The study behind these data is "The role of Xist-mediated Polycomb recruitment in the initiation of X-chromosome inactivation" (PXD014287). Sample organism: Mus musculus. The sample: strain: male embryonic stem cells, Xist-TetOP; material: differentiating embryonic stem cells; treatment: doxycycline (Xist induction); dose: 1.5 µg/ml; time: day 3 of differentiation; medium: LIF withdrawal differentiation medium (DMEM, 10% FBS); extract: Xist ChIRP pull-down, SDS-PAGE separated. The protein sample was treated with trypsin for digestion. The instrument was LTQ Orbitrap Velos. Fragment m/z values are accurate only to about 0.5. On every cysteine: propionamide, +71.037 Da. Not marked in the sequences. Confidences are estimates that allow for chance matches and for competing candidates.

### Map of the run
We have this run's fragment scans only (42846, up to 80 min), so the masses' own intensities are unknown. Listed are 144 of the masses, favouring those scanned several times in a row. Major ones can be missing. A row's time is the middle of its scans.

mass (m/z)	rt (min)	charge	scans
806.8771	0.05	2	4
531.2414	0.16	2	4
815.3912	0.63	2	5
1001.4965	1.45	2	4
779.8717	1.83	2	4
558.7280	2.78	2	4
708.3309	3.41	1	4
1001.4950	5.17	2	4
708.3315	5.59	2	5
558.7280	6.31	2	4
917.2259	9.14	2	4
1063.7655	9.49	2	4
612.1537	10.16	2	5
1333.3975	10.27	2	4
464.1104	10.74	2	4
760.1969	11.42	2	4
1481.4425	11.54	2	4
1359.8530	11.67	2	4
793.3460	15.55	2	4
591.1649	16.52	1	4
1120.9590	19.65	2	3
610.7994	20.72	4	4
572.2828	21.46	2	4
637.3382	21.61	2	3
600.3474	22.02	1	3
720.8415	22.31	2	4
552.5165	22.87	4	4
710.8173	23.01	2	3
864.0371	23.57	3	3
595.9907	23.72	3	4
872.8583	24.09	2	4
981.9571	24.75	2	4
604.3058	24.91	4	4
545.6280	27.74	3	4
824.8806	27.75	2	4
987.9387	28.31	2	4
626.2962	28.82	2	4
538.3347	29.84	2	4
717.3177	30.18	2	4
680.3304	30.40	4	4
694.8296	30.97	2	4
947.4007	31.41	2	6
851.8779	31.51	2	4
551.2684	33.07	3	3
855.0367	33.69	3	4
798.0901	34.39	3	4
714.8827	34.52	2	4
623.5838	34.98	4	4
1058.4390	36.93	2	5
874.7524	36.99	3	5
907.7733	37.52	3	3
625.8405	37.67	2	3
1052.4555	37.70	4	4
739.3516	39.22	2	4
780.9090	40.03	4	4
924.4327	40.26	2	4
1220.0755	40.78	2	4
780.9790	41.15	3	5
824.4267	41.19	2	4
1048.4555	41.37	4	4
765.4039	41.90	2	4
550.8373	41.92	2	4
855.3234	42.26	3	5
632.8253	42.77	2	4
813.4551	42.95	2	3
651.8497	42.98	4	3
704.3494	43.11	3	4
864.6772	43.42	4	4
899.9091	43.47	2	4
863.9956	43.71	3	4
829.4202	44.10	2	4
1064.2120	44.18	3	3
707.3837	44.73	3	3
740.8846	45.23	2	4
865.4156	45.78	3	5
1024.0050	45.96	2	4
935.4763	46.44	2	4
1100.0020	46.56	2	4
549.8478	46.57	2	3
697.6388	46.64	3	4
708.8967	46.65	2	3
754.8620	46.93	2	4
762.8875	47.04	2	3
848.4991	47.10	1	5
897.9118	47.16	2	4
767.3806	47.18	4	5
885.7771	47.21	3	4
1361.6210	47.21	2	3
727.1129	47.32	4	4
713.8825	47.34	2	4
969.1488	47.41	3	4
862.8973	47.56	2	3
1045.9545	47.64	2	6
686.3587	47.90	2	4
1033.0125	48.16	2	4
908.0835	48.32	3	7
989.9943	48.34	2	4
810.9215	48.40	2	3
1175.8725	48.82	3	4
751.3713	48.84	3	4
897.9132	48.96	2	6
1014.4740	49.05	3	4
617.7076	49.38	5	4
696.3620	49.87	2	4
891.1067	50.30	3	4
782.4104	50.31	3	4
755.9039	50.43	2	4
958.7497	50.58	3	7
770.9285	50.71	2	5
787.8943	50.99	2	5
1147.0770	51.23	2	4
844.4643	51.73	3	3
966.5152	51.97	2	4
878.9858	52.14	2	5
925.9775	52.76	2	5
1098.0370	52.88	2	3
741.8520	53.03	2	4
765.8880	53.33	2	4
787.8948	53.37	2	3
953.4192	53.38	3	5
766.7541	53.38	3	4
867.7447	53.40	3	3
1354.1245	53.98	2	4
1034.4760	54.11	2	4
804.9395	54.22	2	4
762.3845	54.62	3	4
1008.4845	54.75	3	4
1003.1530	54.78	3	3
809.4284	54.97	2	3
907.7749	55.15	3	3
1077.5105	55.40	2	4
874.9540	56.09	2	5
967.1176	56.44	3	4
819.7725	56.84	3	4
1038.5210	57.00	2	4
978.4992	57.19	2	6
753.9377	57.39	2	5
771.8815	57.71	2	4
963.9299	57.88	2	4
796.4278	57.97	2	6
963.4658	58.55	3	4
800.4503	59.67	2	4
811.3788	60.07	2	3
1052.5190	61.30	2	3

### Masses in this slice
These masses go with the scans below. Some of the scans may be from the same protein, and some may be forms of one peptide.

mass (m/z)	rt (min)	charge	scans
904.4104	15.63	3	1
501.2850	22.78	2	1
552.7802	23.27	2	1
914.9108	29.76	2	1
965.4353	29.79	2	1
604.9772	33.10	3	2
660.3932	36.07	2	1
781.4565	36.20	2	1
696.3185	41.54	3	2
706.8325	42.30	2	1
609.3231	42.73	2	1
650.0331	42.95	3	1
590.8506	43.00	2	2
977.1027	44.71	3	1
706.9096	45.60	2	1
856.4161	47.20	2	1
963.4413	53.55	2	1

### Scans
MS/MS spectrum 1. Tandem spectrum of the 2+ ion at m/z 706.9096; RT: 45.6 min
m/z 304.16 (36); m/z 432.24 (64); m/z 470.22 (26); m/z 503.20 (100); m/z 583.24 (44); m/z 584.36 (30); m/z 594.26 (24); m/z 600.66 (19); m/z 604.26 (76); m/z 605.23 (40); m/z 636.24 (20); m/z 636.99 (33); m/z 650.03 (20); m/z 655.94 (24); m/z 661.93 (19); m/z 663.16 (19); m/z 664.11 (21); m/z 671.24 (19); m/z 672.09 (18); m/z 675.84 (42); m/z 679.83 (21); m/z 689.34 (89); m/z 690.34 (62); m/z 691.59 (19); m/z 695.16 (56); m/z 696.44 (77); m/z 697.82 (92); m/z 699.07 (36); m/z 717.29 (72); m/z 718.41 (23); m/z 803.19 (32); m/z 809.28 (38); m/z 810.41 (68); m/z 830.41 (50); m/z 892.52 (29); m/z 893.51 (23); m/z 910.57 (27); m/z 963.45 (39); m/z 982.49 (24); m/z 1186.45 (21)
Candidate: IINELILTAQER (prob. 0.99)
Marked peaks:
  503.20 y4
  697.82 precursor-H2O²⁺
  696.44 b6
  604.26 y5
  717.29 y6
  432.24 y3
  830.41 y7
  583.24 b5
  605.23 y5 M+1
  304.16 y2
  892.52 b8-H2O
  910.57 b8
  470.22 b4
  594.26 y10²⁺
  718.41 y6 M+1

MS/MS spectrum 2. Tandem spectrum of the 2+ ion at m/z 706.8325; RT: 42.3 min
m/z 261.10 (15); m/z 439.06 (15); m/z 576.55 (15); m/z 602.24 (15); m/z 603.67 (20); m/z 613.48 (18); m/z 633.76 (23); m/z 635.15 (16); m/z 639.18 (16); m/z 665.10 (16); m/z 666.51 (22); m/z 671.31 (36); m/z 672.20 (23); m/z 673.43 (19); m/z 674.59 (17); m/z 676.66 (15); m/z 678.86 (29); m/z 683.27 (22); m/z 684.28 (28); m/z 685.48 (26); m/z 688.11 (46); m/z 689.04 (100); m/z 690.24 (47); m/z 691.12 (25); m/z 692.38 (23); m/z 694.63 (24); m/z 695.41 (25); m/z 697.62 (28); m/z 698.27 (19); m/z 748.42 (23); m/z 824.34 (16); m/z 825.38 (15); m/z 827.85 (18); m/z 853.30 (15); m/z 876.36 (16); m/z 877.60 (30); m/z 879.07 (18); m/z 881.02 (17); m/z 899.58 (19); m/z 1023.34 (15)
Candidate: FLEM[Oxidation]CDDLLAR (prob. 0.90)
Marked peaks:
  684.28 y6-H2O
  876.36 y7
  439.06 y7²⁺
  1023.34 y8
  261.10 b2

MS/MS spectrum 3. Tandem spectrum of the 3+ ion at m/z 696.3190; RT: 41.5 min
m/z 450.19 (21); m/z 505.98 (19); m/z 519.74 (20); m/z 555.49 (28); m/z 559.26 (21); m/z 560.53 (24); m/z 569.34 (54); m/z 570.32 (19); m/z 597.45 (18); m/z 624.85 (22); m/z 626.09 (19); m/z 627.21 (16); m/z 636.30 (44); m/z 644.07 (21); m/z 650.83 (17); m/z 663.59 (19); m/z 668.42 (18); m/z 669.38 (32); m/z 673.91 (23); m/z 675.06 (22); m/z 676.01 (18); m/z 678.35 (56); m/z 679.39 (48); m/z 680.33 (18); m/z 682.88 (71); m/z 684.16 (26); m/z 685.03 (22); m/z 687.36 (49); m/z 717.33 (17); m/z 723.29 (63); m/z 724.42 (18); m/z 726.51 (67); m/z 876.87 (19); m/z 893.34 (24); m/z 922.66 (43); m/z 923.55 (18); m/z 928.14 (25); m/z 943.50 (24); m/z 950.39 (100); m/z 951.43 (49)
Candidate: NEEDAGKM[Oxidation]FVGGLSWDTSK (prob. 0.99)
Marked peaks:
  950.39 y9
  682.88 b13²⁺
  726.51 b14²⁺
  723.29 y6
  569.34 b10²⁺
  951.43 y9 M+1
  636.30 y5
  922.66 y17²⁺
  893.34 y8
  673.91 b13-H2O²⁺
  450.19 y4
  559.26 b5
  519.74 b9²⁺
  876.87 b16²⁺
  724.42 y6 M+1
  717.33 b14-H2O²⁺

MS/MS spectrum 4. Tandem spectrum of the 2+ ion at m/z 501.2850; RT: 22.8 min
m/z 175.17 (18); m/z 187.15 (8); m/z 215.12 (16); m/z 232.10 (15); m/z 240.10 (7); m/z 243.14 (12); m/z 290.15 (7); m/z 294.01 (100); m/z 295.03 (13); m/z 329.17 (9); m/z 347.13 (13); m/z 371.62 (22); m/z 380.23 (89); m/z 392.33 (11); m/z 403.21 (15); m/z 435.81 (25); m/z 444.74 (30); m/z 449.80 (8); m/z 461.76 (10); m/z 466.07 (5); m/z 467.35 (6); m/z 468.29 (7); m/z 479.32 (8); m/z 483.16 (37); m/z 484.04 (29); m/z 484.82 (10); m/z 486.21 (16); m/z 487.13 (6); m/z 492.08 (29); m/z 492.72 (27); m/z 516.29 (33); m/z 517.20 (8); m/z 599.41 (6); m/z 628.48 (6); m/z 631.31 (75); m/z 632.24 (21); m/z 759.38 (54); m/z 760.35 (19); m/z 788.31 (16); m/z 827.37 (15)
Candidate: LEKDLIDR (prob. 0.99)
Marked peaks:
  380.23 y6²⁺
  631.31 y5
  759.38 y6
  516.29 y4
  444.74 y7²⁺
  492.08 precursor-H2O²⁺
  632.24 y5 M+1
  760.35 y6 M+1
  175.17 y1
  215.12 a2
  486.21 b4
  403.21 y3
  827.37 b7
  243.14 b2
  517.20 y4 M+1
  290.15 y2
  468.29 b4-H2O
  487.13 b4 M+1
  599.41 b5

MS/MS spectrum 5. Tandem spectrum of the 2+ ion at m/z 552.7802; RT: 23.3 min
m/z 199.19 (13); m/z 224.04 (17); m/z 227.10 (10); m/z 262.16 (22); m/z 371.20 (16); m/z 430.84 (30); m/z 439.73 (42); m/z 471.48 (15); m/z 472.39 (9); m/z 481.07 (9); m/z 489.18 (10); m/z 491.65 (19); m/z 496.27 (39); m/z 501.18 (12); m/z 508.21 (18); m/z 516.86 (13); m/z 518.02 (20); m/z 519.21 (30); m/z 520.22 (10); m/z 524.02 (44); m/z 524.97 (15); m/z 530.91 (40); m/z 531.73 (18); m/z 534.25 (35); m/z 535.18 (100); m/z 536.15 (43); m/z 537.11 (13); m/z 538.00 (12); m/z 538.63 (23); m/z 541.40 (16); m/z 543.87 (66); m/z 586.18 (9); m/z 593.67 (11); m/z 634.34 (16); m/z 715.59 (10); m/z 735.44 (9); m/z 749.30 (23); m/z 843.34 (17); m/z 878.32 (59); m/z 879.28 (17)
Candidate: LLEDDKESR (prob. 0.99)
Marked peaks:
  543.87 precursor-H2O²⁺
  878.32 y7
  439.73 y7²⁺
  496.27 y8²⁺
  519.21 y4
  749.30 y6
  262.16 y2
  843.34 b7
  879.28 y7 M+1
  634.34 y5
  199.19 a2
  227.10 b2
  520.22 y4 M+1
  586.18 b5

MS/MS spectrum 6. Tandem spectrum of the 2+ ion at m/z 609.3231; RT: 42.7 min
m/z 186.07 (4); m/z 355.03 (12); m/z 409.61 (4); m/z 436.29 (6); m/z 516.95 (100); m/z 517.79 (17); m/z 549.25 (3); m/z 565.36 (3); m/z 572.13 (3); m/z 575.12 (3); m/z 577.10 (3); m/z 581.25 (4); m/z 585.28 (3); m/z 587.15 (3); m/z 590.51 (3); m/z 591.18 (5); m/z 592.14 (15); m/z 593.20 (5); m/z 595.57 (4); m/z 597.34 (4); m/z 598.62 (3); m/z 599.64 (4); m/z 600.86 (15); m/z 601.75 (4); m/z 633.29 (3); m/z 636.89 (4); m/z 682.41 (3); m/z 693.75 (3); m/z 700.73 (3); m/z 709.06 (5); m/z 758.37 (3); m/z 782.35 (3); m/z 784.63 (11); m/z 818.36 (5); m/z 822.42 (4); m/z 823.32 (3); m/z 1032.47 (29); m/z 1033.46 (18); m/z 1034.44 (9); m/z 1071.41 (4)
Candidate: GQPLCVLSAMK (prob. 0.99)
Marked peaks:
  516.95 y9²⁺
  1032.47 y9
  1033.46 y9 M+1
  436.29 y4
  186.07 b2
  822.42 y7
  1071.41 b10
  549.25 y5
  782.35 b7

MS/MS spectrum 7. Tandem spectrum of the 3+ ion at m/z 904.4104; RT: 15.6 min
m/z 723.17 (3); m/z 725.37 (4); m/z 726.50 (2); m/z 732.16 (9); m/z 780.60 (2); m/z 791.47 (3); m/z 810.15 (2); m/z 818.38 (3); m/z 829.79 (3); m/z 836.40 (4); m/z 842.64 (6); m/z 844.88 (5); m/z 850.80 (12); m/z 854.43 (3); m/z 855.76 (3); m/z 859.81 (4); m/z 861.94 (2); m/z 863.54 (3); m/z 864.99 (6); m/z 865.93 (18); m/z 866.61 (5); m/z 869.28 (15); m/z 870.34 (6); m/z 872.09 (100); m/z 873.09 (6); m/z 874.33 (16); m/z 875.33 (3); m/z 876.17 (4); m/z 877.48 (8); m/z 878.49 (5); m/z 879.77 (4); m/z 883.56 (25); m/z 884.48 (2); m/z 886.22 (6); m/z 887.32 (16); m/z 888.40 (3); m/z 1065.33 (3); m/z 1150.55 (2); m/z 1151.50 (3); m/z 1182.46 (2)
Candidate: KSDFEVFDALKLDSM[Oxidation]ESSETSCR (prob. 0.40); TTAM[Oxidation]SPCPLTSASSHSWPSMSSSKR (prob. 0.10)
Different peptides fit this precursor.
Marked peaks under the best match:
  872.09 b15²⁺

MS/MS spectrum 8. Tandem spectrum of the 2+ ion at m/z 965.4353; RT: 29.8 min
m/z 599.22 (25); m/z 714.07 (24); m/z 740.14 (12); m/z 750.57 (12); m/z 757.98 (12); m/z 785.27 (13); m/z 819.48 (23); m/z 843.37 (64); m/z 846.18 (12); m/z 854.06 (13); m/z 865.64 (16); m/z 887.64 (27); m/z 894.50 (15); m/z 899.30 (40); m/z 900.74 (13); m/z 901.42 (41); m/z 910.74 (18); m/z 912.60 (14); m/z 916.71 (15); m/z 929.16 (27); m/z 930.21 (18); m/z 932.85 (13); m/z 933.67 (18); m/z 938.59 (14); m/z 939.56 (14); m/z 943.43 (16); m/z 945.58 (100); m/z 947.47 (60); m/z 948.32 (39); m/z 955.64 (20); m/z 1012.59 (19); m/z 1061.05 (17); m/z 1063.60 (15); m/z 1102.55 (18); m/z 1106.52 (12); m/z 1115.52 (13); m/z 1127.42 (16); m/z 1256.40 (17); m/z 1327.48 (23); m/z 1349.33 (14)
Candidate: TGEEVSAEDLGGADLHCR (prob. 0.90)
Marked peaks:
  899.30 y8
  599.22 y4
  1327.48 y12
  1256.40 y11
  1127.42 y10 or b12-H2O
  785.27 y6 or b8-H2O

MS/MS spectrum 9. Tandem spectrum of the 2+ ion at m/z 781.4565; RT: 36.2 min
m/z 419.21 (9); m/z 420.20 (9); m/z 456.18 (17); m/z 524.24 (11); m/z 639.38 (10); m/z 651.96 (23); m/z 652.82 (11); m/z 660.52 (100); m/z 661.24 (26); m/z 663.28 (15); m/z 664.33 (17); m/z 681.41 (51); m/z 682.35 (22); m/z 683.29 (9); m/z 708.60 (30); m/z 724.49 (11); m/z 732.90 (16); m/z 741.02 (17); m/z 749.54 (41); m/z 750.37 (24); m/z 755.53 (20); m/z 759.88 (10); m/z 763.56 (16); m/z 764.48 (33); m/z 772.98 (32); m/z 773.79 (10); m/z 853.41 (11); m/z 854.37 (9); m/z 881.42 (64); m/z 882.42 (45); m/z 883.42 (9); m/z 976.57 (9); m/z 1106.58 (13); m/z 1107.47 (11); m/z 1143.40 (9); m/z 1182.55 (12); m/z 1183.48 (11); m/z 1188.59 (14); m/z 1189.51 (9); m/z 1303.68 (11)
Candidate: IEGRPGASLPPLNLK (prob. 0.99)
Marked peaks:
  660.52 y13²⁺
  881.42 y8 or b9
  681.41 y6
  682.35 y6 M+1
  664.33 y6-NH3 or b7-NH3
  456.18 b4
  663.28 b7-H2O or y6-H2O
  1188.59 b12
  1106.58 y11
  1107.47 y11 M+1
  853.41 a9
  1189.51 b12 M+1

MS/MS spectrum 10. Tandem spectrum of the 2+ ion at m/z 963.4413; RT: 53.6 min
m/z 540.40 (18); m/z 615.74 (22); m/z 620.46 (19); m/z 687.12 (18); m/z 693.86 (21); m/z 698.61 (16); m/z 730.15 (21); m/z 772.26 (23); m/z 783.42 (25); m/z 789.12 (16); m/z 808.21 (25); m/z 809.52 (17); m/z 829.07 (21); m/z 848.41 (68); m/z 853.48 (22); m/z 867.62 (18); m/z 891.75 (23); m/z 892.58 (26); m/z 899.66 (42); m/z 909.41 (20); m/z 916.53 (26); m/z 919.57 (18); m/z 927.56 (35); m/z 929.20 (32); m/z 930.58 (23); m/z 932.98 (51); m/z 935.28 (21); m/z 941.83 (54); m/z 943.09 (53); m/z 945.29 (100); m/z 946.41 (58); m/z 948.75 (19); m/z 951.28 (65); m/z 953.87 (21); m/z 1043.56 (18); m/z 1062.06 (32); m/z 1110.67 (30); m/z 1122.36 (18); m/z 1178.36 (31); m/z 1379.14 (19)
Candidate: not identified

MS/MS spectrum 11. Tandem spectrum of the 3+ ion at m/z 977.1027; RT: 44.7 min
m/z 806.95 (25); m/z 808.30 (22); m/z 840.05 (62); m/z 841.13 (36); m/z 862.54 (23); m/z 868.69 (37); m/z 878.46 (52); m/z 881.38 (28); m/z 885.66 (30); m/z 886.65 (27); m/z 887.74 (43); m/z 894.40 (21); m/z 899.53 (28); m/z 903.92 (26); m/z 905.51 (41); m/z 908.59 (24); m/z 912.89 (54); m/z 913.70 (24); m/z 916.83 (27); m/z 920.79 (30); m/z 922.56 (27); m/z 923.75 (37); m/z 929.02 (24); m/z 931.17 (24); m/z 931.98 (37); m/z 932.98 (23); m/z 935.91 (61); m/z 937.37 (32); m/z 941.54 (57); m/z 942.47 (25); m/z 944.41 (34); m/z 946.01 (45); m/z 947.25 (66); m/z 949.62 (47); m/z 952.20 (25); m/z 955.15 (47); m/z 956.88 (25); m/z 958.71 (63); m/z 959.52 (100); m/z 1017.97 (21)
Candidate: QSHPTSAAPQASSPPDYTM[Oxidation]AWAEYYR at M+1 (prob. 0.55)
Marked peaks:
  840.05 y13²⁺

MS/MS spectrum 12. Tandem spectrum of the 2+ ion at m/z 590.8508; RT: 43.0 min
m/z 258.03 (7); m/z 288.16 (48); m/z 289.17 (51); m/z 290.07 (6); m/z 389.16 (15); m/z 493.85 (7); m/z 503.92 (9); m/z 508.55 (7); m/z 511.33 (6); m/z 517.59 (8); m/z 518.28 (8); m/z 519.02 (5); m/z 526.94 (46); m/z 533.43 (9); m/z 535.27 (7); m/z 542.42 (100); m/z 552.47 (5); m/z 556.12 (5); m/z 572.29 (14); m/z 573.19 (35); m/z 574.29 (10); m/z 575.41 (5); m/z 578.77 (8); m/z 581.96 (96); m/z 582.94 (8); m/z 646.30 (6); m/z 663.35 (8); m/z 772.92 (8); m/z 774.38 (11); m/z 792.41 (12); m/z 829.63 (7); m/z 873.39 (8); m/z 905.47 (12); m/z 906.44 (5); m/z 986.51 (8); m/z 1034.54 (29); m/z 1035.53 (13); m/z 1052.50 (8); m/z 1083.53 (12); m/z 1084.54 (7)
Candidate: PPLNLKELEK (prob. 0.99)
Marked peaks:
  542.42 y9²⁺
  581.96 precursor-H2O²⁺
  1034.54 b9
  389.16 y3
  1035.53 b9 M+1
  1083.53 y9
  792.41 b7
  905.47 b8
  774.38 b7-H2O
  533.43 y9-H2O²⁺
  518.28 y4 or b5-NH3
  663.35 b6
  986.51 y8
  873.39 y7
  258.03 y2-H2O
  535.27 b5
  1084.54 y9 M+1
  493.85 y8²⁺
  906.44 b8 M+1

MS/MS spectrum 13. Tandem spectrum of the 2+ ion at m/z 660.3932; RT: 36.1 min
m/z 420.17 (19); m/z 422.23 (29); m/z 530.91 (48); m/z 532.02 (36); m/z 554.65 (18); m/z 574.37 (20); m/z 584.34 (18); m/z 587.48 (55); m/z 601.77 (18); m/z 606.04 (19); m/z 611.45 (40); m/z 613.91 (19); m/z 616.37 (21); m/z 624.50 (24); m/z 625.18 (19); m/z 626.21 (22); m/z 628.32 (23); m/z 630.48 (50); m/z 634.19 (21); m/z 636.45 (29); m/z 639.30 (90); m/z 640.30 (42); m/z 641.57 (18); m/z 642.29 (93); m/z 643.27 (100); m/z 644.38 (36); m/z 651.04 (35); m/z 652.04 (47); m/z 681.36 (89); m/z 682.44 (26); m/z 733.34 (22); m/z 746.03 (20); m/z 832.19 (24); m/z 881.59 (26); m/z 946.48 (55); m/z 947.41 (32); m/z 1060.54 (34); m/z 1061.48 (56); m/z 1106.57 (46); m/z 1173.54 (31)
Against scan 9, the neutral mass is about 242.13 Da lighter. The peaks in common include scan 9's y6 and y11. Shifted by that mass: that scan's b12 to 946.48 (b10 here).
Candidate: GRPGASLPPLNLK (prob. 0.99)
Marked peaks:
  639.30 b7
  681.36 y6
  946.48 b10
  587.48 b12²⁺
  530.91 b11²⁺
  1106.57 y11
  640.30 b7 M+1
  651.04 precursor-H2O²⁺
  1060.54 b11
  947.41 b10 M+1
  1173.54 b12
  422.23 b5-NH3
  881.59 y8
  682.44 y6 M+1
  584.34 y5

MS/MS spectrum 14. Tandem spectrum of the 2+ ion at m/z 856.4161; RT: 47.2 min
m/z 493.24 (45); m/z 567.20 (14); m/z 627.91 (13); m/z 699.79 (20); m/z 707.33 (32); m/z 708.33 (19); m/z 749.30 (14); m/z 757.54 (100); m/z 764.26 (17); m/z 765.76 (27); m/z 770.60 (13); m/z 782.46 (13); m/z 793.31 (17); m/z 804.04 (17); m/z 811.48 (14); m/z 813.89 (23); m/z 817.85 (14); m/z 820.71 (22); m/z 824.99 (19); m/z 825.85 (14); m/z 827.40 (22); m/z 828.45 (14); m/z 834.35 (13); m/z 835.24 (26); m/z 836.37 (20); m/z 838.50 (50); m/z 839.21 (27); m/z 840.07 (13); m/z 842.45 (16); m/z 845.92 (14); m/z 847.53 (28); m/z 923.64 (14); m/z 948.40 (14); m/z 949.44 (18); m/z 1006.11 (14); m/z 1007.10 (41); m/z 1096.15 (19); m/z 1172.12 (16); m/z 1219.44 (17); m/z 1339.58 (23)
Candidate: VVCEDFLQDVSASTK (prob. 0.90)
Marked peaks:
  757.54 y13²⁺
  493.24 y5
  707.33 y7
  847.53 precursor-H2O²⁺
  835.24 y8
  1339.58 y12
  708.33 y7 M+1
  764.26 b6
  1219.44 b10
  948.40 y9

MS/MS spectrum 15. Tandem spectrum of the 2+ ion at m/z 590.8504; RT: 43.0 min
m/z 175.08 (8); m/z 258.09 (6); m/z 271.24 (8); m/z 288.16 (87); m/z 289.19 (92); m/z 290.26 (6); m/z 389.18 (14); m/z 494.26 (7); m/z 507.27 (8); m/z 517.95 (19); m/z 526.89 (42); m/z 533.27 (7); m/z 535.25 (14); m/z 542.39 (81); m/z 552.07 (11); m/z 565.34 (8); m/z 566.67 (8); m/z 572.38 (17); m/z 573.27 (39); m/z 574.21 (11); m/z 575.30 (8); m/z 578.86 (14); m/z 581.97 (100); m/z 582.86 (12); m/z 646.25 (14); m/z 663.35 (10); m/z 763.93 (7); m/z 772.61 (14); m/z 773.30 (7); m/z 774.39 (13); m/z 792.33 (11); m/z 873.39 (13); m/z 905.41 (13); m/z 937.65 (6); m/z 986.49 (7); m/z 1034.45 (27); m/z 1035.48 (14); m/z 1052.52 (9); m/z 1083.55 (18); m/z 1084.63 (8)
The same precursor as scan 12 and at about the same time. Shared peaks include scan 12's b8, b9, y3, y7, y8, y8²⁺, y9 and y9²⁺.
Candidate: PPLNLKELEK (prob. 0.99)
Marked peaks:
  581.97 precursor-H2O²⁺
  542.39 y9²⁺
  1034.45 b9
  1083.55 y9
  646.25 y5
  535.25 b5
  1035.48 b9 M+1
  389.18 y3
  873.39 y7
  774.39 b7-H2O
  905.41 b8
  792.33 b7
  663.35 b6
  507.27 a5
  1084.63 y9 M+1
  533.27 y9-H2O²⁺
  986.49 y8
  494.26 y8²⁺
  258.09 y2-H2O

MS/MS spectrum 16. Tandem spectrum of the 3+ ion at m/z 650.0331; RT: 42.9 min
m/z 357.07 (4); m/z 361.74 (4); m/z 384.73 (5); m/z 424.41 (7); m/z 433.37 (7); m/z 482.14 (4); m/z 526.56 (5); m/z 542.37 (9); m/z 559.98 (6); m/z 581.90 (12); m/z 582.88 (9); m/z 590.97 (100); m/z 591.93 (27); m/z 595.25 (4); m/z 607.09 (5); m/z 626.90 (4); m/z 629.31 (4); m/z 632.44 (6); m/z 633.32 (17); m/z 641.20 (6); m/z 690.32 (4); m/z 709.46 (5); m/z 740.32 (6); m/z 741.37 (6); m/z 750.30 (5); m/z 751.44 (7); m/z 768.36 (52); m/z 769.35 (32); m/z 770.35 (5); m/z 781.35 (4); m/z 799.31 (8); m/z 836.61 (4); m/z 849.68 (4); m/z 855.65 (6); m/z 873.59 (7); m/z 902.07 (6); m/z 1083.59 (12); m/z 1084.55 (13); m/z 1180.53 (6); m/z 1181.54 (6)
Against scan 12, the neutral mass is about 767.39 Da heavier. Recurring here: scan 12's y7, y9 and y9²⁺.
Candidate: EGRPGASLPPLNLKELEK (prob. 0.90)
Marked peaks:
  590.97 y10²⁺
  768.36 b8
  769.35 b8 M+1
  581.90 y10-H2O²⁺
  1083.59 y9
  542.37 y9²⁺
  433.37 b9²⁺
  873.59 y7
  751.44 b8-NH3
  1180.53 y10
  384.73 b8²⁺
  750.30 b8-H2O
  629.31 y5-NH3
  595.25 b12²⁺

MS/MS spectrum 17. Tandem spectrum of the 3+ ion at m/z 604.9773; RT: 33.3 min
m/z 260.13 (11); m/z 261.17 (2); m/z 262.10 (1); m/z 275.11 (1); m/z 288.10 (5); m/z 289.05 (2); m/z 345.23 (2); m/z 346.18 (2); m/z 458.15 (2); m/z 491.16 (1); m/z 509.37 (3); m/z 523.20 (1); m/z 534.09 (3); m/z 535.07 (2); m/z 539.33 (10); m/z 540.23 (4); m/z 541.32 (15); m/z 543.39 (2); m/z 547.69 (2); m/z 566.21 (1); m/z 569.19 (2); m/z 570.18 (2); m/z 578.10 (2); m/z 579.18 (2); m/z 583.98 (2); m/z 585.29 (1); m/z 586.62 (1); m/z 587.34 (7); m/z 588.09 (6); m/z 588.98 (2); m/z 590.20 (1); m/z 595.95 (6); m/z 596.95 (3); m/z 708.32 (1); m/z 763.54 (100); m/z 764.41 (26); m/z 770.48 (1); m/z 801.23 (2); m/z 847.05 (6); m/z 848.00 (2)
Candidate: CIPALDSLKPANEDQK (prob. 0.85)
Marked peaks:
  763.54 y14²⁺
  541.32 a5 or y15-H2O³⁺
  260.13 a2 or y4²⁺
  288.10 b2
  509.37 y14³⁺
  801.23 y7

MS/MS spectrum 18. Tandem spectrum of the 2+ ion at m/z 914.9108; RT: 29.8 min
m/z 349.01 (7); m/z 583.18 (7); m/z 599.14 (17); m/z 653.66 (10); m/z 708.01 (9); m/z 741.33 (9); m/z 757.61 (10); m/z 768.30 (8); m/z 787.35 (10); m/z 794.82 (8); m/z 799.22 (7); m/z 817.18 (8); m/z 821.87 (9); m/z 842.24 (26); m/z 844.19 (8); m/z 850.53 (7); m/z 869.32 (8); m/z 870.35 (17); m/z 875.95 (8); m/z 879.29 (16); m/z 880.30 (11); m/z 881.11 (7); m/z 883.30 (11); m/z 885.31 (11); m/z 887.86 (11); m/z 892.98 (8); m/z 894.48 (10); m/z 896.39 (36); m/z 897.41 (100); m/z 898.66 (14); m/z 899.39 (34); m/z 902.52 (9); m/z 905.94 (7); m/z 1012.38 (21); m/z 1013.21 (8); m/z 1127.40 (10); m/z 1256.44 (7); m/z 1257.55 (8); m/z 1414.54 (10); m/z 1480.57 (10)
Compared with scan 8, this peptide measures about 101.05 Da lighter. Shared peaks include that scan's y4, y8 and y11.
Candidate: GEEVSAEDLGGADLHCR (prob. 0.99)
Marked peaks:
  899.39 y8
  842.24 y7
  1012.38 y9
  599.14 y4
  1480.57 b15
  1127.40 y10
  1414.54 y13
  708.01 y13²⁺
  821.87 y15²⁺
  1013.21 y9 M+1
  768.30 y6-NH3
  817.18 b8
  1256.44 y11
  799.22 b8-H2O
  905.94 precursor-H2O²⁺
  349.01 y2

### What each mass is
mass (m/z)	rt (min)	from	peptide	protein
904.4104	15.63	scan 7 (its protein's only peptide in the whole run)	KSDFEVFDALKLDSM[Oxidation]ESSETSCR (only a guess)	Prkab2, if the peptide is right (rests on one peptide)
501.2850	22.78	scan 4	LEKDLIDR	Pc
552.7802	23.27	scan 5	LLEDDKESR	Parp1
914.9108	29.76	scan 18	GEEVSAEDLGGADLHCR	Mccc2
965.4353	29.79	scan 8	TGEEVSAEDLGGADLHCR	Mccc2
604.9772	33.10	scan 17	CIPALDSLKPANEDQK	Hspd1
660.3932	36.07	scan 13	GRPGASLPPLNLK	Pc
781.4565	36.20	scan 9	IEGRPGASLPPLNLK	Pc
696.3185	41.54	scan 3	NEEDAGKM[Oxidation]FVGGLSWDTSK	Hnrnpab
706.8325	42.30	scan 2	FLEM[Oxidation]CDDLLAR	Hspa4
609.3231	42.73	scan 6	GQPLCVLSAMK	Pc
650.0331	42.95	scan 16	EGRPGASLPPLNLKELEK	Pc
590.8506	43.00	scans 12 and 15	PPLNLKELEK	Pc
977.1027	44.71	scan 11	QSHPTSAAPQASSPPDYTM[Oxidation]AWAEYYR at M+1 (uncertain)	Fubp3, if the peptide is right
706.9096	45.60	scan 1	IINELILTAQER	Fubp3
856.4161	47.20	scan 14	VVCEDFLQDVSASTK	Parp1
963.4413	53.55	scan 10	no label	-

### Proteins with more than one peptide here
- Scans 4, 6, 9, 12, 13, 15 and 16: 6 peptides of Pyruvate carboxylase, mitochondrial (Pc, Q05920). These scans cover residues 974-997 and 1134-1144 of its 1178 residues.
- Scans 5 and 14: 2 peptides of Poly [ADP-ribose] polymerase (Parp1, Q921K2). These scans cover residues 454-468 and 574-582 of its 1014 residues.
- Scans 8 and 18: 2 peptides of Methylcrotonoyl-CoA carboxylase beta chain, mitochondrial (Mccc2, Q3ULD5). These scans cover residues 251-268 of its 563 residues.